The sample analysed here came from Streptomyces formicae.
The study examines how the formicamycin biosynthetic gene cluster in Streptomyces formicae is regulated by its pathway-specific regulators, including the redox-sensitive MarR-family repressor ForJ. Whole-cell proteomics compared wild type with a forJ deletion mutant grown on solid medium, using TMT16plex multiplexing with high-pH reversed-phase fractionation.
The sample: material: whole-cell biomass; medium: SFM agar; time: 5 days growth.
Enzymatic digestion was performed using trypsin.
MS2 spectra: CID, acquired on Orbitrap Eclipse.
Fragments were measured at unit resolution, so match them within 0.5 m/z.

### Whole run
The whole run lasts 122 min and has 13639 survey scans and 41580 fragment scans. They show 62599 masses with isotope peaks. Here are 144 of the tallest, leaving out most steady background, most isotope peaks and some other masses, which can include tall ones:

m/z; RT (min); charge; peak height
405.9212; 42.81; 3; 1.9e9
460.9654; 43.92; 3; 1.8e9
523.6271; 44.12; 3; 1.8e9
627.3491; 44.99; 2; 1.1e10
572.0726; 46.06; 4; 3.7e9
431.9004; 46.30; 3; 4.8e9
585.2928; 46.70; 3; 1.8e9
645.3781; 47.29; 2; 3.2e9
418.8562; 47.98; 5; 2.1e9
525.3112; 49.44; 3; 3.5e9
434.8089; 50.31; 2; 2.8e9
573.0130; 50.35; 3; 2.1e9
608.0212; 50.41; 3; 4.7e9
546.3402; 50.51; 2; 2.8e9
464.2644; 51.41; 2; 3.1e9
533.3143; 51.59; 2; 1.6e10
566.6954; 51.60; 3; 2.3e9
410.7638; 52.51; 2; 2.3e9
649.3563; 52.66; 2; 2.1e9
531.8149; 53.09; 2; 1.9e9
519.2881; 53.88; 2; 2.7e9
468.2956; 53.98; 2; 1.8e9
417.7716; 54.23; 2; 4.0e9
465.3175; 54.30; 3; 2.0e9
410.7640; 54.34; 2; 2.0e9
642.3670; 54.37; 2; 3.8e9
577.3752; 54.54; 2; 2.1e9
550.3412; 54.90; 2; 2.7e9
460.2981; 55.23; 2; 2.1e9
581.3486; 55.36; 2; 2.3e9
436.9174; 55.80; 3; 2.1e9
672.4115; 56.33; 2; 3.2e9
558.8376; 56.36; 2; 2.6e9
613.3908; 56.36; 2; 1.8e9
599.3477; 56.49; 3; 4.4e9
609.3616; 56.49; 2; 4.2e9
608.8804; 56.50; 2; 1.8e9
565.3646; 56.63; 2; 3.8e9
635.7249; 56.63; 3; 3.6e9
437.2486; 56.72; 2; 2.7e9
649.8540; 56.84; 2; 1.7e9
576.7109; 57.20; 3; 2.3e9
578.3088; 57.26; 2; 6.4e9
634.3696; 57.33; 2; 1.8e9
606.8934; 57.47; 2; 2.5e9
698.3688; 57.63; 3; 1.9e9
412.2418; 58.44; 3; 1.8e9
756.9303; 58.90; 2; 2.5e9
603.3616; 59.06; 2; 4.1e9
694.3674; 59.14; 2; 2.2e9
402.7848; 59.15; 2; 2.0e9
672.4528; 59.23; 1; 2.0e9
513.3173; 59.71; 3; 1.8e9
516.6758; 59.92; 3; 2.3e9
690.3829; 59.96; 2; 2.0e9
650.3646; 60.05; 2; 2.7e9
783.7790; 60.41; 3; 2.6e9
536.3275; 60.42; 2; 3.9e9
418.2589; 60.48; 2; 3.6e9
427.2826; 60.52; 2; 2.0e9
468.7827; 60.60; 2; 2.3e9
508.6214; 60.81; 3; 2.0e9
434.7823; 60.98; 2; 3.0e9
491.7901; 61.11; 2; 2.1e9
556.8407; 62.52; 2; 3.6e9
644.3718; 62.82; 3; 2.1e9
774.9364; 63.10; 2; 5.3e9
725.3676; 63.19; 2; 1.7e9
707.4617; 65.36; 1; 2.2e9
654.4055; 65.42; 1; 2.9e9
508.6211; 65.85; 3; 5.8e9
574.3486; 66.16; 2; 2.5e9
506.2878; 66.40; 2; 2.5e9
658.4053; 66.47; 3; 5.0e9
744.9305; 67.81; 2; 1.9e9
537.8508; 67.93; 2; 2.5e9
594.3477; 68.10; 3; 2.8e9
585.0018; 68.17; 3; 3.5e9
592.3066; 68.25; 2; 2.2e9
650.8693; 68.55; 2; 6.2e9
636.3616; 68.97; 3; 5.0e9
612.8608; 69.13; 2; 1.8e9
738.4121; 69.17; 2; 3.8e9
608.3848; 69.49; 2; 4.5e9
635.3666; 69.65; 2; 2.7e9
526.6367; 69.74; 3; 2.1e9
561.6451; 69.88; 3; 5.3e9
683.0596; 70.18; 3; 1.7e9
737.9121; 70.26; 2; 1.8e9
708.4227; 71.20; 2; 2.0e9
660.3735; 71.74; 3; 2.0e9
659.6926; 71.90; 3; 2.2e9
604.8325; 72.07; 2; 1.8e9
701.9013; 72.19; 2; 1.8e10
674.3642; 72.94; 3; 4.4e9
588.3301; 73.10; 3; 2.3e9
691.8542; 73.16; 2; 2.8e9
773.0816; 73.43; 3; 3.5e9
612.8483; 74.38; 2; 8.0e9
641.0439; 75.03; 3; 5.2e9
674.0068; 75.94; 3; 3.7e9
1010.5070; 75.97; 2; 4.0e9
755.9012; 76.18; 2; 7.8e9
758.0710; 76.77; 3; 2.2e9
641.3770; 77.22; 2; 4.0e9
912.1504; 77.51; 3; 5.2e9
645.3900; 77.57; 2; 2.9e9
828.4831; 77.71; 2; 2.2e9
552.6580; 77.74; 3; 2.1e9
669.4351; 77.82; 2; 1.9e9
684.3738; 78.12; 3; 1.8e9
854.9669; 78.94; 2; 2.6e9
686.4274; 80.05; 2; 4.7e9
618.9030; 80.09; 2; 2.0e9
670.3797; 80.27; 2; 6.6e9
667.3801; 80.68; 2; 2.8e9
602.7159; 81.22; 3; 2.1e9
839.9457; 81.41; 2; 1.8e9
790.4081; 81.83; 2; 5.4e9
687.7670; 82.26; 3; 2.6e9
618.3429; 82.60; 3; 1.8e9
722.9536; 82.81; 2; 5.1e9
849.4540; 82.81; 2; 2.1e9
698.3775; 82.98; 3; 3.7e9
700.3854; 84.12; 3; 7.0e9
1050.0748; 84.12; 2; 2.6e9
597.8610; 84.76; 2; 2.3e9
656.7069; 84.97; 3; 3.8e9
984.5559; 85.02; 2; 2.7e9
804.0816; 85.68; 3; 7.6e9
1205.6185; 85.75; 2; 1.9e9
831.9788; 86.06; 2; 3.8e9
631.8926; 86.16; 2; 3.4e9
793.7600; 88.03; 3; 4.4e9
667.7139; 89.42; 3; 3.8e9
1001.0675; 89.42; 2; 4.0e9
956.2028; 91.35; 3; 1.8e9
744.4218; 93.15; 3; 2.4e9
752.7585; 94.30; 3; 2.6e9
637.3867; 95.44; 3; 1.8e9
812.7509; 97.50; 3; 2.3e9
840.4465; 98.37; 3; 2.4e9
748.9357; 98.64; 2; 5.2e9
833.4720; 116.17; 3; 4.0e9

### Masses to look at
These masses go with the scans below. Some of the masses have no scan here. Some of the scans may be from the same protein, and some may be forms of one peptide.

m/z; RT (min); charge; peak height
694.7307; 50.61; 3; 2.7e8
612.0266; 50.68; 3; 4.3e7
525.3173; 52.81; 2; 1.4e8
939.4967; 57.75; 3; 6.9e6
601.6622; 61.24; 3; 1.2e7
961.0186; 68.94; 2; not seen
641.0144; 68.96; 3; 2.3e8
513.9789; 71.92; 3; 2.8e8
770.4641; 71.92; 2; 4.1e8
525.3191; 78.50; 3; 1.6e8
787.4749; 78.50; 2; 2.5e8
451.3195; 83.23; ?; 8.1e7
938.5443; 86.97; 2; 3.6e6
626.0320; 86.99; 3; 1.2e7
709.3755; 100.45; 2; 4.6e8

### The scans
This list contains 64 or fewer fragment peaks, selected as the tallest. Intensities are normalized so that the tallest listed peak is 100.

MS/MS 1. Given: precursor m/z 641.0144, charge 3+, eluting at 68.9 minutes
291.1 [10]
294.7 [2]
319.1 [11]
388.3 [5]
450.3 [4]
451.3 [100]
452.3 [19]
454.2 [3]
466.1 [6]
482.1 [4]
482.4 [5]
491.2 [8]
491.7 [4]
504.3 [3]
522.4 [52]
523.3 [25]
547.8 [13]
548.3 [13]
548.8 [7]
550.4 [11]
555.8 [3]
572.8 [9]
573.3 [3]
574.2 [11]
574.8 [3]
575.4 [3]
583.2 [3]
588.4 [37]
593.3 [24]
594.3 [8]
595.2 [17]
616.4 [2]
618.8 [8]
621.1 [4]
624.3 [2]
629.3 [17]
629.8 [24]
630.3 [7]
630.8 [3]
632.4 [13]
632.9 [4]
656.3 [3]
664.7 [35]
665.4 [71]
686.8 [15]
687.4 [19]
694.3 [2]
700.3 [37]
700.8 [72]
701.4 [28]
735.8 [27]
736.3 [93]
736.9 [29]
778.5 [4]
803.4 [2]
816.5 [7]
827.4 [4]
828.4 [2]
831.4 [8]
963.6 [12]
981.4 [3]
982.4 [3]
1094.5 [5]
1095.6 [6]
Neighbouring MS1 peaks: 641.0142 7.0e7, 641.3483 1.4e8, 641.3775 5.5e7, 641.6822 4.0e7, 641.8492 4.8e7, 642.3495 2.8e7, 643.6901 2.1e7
Interpretation: [TMTpro]-GFDNNELYAAAK[TMTpro]
Estimated probability: 99%
Identified fragments: 451.3 y(1); 452.3 y(1) M+1; 491.2 b(6)++ or b(2)-H2O; 504.3 y(2)-H2O; 522.4 y(2); 548.3 b(7)++; 593.3 y(3); 594.3 y(3) M+1; 624.3 b(3); 629.3 b(8)++; 664.7 y(4) or b(9)++; 700.8 b(10)++; 736.3 b(11)++; 827.4 y(5); 828.4 y(5) M+1; 981.4 b(6); 1094.5 b(7)

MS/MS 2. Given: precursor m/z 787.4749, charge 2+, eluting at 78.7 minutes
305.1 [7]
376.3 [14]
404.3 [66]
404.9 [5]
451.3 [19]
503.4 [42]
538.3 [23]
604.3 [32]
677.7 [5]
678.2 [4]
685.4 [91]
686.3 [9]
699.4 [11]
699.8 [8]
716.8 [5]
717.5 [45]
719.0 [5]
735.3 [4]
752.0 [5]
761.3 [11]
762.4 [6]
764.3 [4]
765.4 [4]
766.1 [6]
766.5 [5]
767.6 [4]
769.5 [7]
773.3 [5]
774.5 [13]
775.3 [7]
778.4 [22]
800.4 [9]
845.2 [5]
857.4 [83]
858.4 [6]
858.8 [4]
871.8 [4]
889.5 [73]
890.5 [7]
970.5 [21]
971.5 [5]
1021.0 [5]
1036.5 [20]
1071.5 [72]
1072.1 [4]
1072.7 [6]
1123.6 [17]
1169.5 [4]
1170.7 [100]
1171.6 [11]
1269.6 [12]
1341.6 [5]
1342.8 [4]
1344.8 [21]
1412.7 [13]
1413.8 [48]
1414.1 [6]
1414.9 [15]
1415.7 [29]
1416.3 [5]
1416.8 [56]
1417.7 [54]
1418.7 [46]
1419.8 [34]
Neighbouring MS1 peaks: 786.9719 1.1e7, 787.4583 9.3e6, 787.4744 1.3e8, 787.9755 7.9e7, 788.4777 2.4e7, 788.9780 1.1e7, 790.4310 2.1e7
Interpretation: [TMTpro]-VVTIGDFSK[TMTpro]
Estimated probability: 99%
Identified fragments: 376.3 a(1); 404.3 b(1); 451.3 y(1); 503.4 b(2); 538.3 y(2); 604.3 b(3); 685.4 y(3); 686.3 y(3) M+1; 699.4 b(4)-H2O; 717.5 b(4); 774.5 b(5); 775.3 b(5) M+1; 778.4 parent-H2O++; 800.4 y(4); 857.4 y(5); 858.4 y(5) M+1; 889.5 b(6); 890.5 b(6) M+1; 970.5 y(6); 971.5 y(6) M+1; 1036.5 b(7); 1071.5 y(7); 1123.6 b(8); 1170.7 y(8); 1171.6 y(8) M+1

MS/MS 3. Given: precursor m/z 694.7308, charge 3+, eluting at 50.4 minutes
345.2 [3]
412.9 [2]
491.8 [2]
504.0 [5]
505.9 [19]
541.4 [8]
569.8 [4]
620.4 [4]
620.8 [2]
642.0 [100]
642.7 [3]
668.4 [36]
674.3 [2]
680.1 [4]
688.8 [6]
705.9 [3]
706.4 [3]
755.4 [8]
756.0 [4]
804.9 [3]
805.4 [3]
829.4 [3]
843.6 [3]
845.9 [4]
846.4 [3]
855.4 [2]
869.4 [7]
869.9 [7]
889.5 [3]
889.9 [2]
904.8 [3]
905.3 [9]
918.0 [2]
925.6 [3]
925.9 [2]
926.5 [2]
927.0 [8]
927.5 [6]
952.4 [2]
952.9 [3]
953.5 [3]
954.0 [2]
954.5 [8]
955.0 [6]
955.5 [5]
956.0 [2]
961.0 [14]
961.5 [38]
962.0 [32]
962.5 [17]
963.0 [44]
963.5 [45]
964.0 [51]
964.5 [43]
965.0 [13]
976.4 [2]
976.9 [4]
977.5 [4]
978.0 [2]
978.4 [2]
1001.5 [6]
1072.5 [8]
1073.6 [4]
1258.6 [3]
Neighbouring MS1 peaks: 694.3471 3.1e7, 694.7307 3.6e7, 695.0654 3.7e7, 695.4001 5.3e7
Interpretation: [TMTpro]-SK[TMTpro]GEAGTGNVVEAVR
Estimated probability: 90%
Identified fragments: 345.2 y(3); 505.9 b(4)++; 541.4 b(5)++; 620.4 b(7)++; 705.9 b(9)++; 755.4 b(10)++; 804.9 b(11)++; 843.6 y(8); 845.9 y(14)++; 905.3 b(13)++; 954.5 b(14)++; 1001.5 y(10); 1072.5 y(11); 1073.6 y(11) M+1; 1258.6 y(13)

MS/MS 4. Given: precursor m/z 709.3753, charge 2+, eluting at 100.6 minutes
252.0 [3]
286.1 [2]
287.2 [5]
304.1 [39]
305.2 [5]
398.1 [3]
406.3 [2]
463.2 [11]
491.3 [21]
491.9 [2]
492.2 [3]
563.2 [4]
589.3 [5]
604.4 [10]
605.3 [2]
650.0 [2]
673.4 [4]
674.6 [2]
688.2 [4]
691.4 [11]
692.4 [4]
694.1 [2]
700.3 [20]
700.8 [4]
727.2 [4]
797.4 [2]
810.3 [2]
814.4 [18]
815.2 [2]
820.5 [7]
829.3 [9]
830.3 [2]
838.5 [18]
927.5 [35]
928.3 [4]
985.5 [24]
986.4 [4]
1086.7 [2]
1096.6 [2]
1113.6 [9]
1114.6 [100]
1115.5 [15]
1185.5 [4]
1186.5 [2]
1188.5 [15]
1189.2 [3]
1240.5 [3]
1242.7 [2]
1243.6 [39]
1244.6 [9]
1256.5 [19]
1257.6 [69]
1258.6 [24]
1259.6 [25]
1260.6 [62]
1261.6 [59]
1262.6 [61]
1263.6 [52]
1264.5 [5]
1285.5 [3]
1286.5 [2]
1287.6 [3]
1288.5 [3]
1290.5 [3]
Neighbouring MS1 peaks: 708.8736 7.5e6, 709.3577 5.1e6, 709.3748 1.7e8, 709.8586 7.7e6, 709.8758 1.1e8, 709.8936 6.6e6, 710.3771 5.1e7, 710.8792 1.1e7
Interpretation: [TMTpro]-WLSFFEER
Estimated probability: 99%
Identified fragments: 286.1 y(2)-H2O; 287.2 y(2)-NH3; 304.1 y(2); 463.2 a(1); 491.3 b(1); 563.2 y(4)-NH3; 604.4 b(2); 605.3 b(2) M+1; 673.4 b(3)-H2O; 674.6 b(3)-H2O M+1; 691.4 b(3); 692.4 b(3) M+1; 700.3 parent-H2O++; 727.2 y(5); 814.4 y(6); 820.5 b(4)-H2O; 838.5 b(4); 927.5 y(7); 928.3 y(7) M+1; 985.5 b(5); 986.4 b(5) M+1; 1096.6 b(6)-H2O; 1114.6 b(6); 1115.5 b(6) M+1; 1243.6 b(7); 1244.6 b(7) M+1

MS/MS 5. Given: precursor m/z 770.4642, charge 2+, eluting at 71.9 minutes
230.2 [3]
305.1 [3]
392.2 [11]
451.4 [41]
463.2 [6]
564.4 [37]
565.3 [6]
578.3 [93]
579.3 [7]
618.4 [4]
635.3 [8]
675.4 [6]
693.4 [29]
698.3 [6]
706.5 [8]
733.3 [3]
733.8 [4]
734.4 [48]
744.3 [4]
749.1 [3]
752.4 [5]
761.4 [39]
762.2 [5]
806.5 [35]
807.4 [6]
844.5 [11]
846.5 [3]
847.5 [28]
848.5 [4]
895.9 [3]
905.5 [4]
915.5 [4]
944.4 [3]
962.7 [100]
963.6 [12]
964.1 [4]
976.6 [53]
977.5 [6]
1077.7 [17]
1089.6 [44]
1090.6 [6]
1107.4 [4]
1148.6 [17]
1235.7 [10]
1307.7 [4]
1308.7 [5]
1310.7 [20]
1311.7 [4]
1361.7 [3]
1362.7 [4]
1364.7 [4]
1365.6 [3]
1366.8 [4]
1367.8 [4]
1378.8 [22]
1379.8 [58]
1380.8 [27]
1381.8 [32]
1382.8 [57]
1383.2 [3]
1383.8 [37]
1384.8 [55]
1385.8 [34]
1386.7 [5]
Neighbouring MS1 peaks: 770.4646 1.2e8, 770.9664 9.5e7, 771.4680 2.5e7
Interpretation: [TMTpro]-SADGVLELK[TMTpro]
Estimated probability: 99%
Identified fragments: 392.2 b(1); 451.4 y(1); 463.2 b(2); 564.4 y(2); 565.3 y(2) M+1; 578.3 b(3); 579.3 b(3) M+1; 635.3 b(4); 675.4 y(3)-H2O; 693.4 y(3); 706.5 a(5); 734.4 b(5); 761.4 parent-H2O++; 806.5 y(4); 807.4 y(4) M+1; 847.5 b(6); 848.5 b(6) M+1; 905.5 y(5); 962.7 y(6); 963.6 y(6) M+1; 976.6 b(7); 977.5 b(7) M+1; 1077.7 y(7); 1089.6 b(8); 1090.6 b(8) M+1; 1148.6 y(8)

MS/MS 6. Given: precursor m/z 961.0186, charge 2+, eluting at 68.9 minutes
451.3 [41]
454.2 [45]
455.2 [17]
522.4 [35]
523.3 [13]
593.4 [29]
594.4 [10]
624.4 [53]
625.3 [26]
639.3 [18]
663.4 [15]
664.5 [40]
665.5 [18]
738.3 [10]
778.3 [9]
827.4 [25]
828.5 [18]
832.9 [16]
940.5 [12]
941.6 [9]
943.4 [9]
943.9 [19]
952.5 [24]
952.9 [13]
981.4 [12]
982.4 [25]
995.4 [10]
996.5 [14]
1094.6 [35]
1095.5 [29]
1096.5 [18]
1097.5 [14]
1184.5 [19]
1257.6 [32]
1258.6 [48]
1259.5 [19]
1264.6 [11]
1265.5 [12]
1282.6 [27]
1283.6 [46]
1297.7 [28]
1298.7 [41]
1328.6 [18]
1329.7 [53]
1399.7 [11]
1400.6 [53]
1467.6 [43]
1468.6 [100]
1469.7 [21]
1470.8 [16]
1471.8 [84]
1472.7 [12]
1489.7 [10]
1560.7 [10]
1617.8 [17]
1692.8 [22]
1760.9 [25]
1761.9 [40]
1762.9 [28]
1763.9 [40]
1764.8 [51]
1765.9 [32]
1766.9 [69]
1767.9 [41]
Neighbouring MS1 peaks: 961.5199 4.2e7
Same neutral mass as scan 1, in a different charge state and at about the same time. The peaks in common include scan 1's b(3), b(6), b(7), y(1), y(2), y(3) and y(5).
Interpretation: [TMTpro]-GFDNNELYAAAK[TMTpro]
Estimated probability: 99%
Identified fragments: 451.3 y(1); 522.4 y(2); 523.3 y(2) M+1; 593.4 y(3); 594.4 y(3) M+1; 624.4 b(3); 625.3 b(3) M+1; 664.5 y(4); 665.5 y(4) M+1; 738.3 b(4); 827.4 y(5); 940.5 y(6); 941.6 y(6) M+1; 981.4 b(6); 1094.6 b(7); 1095.5 b(7) M+1; 1257.6 b(8); 1297.7 y(9); 1328.6 b(9); 1399.7 b(10); 1470.8 b(11)

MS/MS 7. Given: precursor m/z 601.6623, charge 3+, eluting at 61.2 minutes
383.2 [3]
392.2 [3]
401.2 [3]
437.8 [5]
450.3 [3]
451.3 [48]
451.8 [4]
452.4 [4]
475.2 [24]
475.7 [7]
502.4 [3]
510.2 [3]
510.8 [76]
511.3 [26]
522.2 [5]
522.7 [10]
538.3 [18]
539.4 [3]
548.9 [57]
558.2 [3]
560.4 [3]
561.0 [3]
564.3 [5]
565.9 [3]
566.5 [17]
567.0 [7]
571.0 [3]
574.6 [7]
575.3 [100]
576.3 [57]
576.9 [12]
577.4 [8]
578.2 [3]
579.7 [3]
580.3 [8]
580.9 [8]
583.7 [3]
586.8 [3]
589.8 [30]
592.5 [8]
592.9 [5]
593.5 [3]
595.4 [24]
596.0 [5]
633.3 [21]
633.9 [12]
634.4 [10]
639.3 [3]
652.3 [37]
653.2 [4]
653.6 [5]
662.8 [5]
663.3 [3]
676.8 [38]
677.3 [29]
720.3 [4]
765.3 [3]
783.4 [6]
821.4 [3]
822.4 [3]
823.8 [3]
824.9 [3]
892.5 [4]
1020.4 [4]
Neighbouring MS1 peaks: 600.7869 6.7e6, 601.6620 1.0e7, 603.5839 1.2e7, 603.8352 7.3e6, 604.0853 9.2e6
Interpretation: [TMTpro]-IC[Carbamidomethyl]AATAGAMGGSK[TMTpro]
Estimated probability: 99%
Identified fragments: 451.3 y(1); 475.2 b(7)++; 510.8 b(8)++; 538.3 y(2); 539.4 y(2) M+1; 595.4 y(3); 633.3 b(11)++; 652.3 y(4); 653.2 y(4) M+1; 676.8 b(12)++; 720.3 b(4); 783.4 y(5); 821.4 b(5); 892.5 b(6); 1020.4 b(8)

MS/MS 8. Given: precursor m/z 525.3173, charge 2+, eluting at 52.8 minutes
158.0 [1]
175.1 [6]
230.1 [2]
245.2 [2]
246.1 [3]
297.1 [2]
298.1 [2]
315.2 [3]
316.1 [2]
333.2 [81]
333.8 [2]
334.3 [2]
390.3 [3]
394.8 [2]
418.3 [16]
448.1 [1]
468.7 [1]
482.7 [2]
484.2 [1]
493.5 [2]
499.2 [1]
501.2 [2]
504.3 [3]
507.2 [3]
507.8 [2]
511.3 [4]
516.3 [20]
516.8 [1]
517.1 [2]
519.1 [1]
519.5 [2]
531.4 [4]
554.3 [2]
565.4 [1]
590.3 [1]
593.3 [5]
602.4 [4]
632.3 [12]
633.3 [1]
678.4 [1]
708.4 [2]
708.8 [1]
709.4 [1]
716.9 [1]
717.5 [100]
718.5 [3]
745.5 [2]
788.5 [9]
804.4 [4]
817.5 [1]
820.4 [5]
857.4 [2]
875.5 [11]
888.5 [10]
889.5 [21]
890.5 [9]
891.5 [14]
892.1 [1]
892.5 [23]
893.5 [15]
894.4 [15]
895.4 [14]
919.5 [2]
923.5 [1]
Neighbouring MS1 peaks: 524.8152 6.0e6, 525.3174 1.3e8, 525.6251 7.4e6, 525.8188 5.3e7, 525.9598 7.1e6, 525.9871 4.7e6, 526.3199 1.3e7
Interpretation: [TMTpro]-IIADASR
Estimated probability: 85%
Alternative assignments: [TMTpro]-LLADASR (10%)
Identified fragments (first sequence): 175.1 y(1); 245.2 y(2)-NH3; 315.2 y(3)-H2O; 333.2 y(3); 390.3 a(1); 418.3 b(1); 516.3 parent-H2O++; 531.4 b(2); 602.4 b(3); 632.3 y(6); 633.3 y(6) M+1; 717.5 b(4); 718.5 b(4) M+1; 788.5 b(5); 875.5 b(6)

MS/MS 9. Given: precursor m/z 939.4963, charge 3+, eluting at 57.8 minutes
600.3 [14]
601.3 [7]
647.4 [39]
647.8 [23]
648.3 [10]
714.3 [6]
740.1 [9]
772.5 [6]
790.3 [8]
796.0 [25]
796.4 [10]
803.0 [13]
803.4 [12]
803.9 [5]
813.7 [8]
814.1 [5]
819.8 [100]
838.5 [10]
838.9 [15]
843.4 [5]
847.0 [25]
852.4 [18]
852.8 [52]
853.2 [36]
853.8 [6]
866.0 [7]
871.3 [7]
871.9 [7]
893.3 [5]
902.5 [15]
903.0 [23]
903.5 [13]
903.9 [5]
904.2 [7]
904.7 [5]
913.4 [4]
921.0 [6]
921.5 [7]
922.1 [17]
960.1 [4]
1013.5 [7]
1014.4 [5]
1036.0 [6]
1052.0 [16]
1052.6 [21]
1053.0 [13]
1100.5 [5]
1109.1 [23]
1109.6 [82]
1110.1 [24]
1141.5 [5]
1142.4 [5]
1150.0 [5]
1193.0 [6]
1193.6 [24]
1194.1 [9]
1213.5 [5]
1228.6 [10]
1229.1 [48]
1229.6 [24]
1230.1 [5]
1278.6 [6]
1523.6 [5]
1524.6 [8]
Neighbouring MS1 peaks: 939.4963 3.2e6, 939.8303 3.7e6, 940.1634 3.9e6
Interpretation: [TMTpro]-TLGGGGGGK[TMTpro]PDVAQGGGQNPAAVGDA
Estimated probability: 90%
Identified fragments: 600.3 y(7); 601.3 y(7) M+1; 647.4 b(9)++; 714.3 y(8); 803.0 b(12)++; 838.9 b(13)++; 903.0 b(14)++; 922.1 b(15)-H2O++; 1013.5 y(12); 1014.4 y(12) M+1; 1052.6 b(18)++; 1109.6 b(19)++; 1141.5 y(13); 1193.6 b(21)++; 1229.1 b(22)++; 1523.6 y(17)

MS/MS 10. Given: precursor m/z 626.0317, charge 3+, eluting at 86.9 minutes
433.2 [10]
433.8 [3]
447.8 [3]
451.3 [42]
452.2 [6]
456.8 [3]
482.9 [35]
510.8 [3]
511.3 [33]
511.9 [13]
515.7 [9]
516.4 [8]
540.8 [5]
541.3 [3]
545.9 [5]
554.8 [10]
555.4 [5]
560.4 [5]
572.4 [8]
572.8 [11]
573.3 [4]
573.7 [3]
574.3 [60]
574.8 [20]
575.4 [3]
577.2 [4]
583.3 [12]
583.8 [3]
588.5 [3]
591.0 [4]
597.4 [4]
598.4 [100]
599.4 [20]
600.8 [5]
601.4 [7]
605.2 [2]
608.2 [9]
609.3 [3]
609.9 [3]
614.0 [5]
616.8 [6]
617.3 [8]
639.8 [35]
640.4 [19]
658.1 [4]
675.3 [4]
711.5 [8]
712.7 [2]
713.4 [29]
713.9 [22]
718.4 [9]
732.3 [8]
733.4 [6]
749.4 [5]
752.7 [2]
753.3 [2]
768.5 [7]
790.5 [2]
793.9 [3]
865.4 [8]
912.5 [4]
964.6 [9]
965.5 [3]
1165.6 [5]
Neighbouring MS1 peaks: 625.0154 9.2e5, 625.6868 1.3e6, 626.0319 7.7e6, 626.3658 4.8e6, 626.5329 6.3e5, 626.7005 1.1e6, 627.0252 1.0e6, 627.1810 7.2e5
Interpretation: [TMTpro]-GAEGVFVGSGIFK[TMTpro]
Estimated probability: 99%
Identified fragments: 433.2 b(2) or b(6)++; 451.3 y(1); 452.2 y(1) M+1; 456.8 y(6)++; 482.9 b(7)++; 511.3 b(8)++; 554.8 b(9)++; 574.3 b(10)-H2O++; 583.3 b(10)++; 598.4 y(2); 599.4 y(2) M+1; 601.4 b(4)-H2O; 639.8 b(11)++; 711.5 y(3); 713.4 b(12)++; 718.4 b(5); 768.5 y(4); 865.4 b(6); 912.5 y(6); 964.6 b(7); 965.5 b(7) M+1; 1165.6 b(10)

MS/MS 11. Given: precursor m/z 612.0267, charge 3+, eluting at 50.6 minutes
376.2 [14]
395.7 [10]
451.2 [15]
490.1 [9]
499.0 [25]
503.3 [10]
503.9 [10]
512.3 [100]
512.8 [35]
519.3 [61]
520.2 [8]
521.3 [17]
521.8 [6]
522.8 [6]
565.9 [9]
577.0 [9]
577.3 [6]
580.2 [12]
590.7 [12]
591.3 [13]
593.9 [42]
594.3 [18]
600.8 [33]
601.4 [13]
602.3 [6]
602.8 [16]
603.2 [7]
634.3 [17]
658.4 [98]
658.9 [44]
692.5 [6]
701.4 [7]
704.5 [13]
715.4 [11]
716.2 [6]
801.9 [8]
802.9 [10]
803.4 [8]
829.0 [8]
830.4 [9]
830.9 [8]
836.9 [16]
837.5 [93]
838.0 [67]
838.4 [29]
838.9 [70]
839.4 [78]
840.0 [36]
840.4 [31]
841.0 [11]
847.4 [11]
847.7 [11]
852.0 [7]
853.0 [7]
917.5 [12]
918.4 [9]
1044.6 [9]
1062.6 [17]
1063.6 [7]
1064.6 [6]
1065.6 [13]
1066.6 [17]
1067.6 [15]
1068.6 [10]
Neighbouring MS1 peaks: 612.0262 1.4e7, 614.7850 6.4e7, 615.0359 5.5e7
Interpretation: [TMTpro]-VDDRPGVSPGVK[TMTpro]
Estimated probability: 98%
Identified fragments: 376.2 a(1); 395.7 b(4)++; 451.2 y(1); 519.3 b(2); 520.2 b(2) M+1; 565.9 b(8)++; 600.8 y(9)++; 634.3 b(3); 658.4 y(10)++; 692.5 b(11)++; 704.5 y(4); 1044.6 y(8)

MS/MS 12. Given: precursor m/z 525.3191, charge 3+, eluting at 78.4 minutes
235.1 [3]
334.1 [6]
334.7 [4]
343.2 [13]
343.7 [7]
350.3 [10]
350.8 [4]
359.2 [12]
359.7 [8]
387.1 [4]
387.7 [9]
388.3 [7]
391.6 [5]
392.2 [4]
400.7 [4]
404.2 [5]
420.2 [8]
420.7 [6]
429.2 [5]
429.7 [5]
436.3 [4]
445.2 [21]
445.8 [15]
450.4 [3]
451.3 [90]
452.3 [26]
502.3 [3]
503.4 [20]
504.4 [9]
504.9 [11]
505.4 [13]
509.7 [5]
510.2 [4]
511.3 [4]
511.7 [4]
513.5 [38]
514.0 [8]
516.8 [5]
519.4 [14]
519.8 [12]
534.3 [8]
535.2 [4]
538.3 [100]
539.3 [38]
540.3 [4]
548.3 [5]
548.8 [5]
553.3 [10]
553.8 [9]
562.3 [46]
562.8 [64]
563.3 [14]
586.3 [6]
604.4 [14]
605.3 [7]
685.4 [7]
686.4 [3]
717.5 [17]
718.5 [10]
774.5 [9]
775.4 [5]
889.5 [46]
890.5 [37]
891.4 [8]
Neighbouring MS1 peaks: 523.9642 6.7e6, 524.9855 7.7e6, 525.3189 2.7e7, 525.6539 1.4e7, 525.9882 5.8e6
Same neutral mass as scan 2, in a different charge state and at about the same time. Shared peaks include that scan's b(2), b(3), b(4), b(5), b(6), y(1), y(2) and y(3).
Interpretation: [TMTpro]-VVTIGDFSK[TMTpro]
Estimated probability: 99%
Identified fragments: 343.2 y(3)++; 350.3 b(4)-H2O++; 359.2 b(4)++; 387.7 b(5)++; 400.7 y(4)++; 429.2 y(5)++; 436.3 b(6)-H2O++; 445.2 b(6)++; 451.3 y(1); 452.3 y(1) M+1; 503.4 b(2); 504.4 b(2) M+1; 538.3 y(2); 539.3 y(2) M+1; 553.3 b(8)-H2O++; 562.8 b(8)++; 604.4 b(3); 685.4 y(3); 686.4 y(3) M+1; 717.5 b(4); 718.5 b(4) M+1; 774.5 b(5); 775.4 b(5) M+1; 889.5 b(6)

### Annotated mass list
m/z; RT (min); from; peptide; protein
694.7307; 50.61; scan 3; [TMTpro]-SK[TMTpro]GEAGTGNVVEAVR; pdxS
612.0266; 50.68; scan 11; [TMTpro]-VDDRPGVSPGVK[TMTpro]; proS
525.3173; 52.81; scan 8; [TMTpro]-IIADASR; pdxS
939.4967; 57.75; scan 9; [TMTpro]-TLGGGGGGK[TMTpro]PDVAQGGGQNPAAVGDA; alaS
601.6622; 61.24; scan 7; [TMTpro]-IC[Carbamidomethyl]AATAGAMGGSK[TMTpro]; proS
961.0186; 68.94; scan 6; [TMTpro]-GFDNNELYAAAK[TMTpro]; pdxS
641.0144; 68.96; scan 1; [TMTpro]-GFDNNELYAAAK[TMTpro]; pdxS
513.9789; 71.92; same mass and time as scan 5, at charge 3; [TMTpro]-SADGVLELK[TMTpro]; proS
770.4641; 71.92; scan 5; [TMTpro]-SADGVLELK[TMTpro]; proS
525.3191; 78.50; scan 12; [TMTpro]-VVTIGDFSK[TMTpro]; alaS
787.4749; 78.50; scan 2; [TMTpro]-VVTIGDFSK[TMTpro]; alaS
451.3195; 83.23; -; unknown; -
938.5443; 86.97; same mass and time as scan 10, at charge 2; [TMTpro]-GAEGVFVGSGIFK[TMTpro]; pdxS
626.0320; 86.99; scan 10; [TMTpro]-GAEGVFVGSGIFK[TMTpro]; pdxS
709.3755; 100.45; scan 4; [TMTpro]-WLSFFEER; alaS

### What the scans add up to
- Scans 1, 3, 6, 8 and 10: 4 peptides of Pyridoxal 5'-phosphate synthase subunit PdxS (pdxS, A0A291Q494). These scans cover residues 158-172, 186-197, 238-250 and 273-279 of its 304 residues.
- Scans 2, 4, 9 and 12: 3 peptides of Alanine--tRNA ligase (alaS, A0A291Q3J4). These scans cover residues 10-17, 664-672 and 852-877 of its 889 residues.
- Scans 5, 7 and 11: 3 peptides of Proline--tRNA ligase (proS, A0A291QGY0). These scans cover residues 198-210, 505-516 and 535-543 of its 564 residues.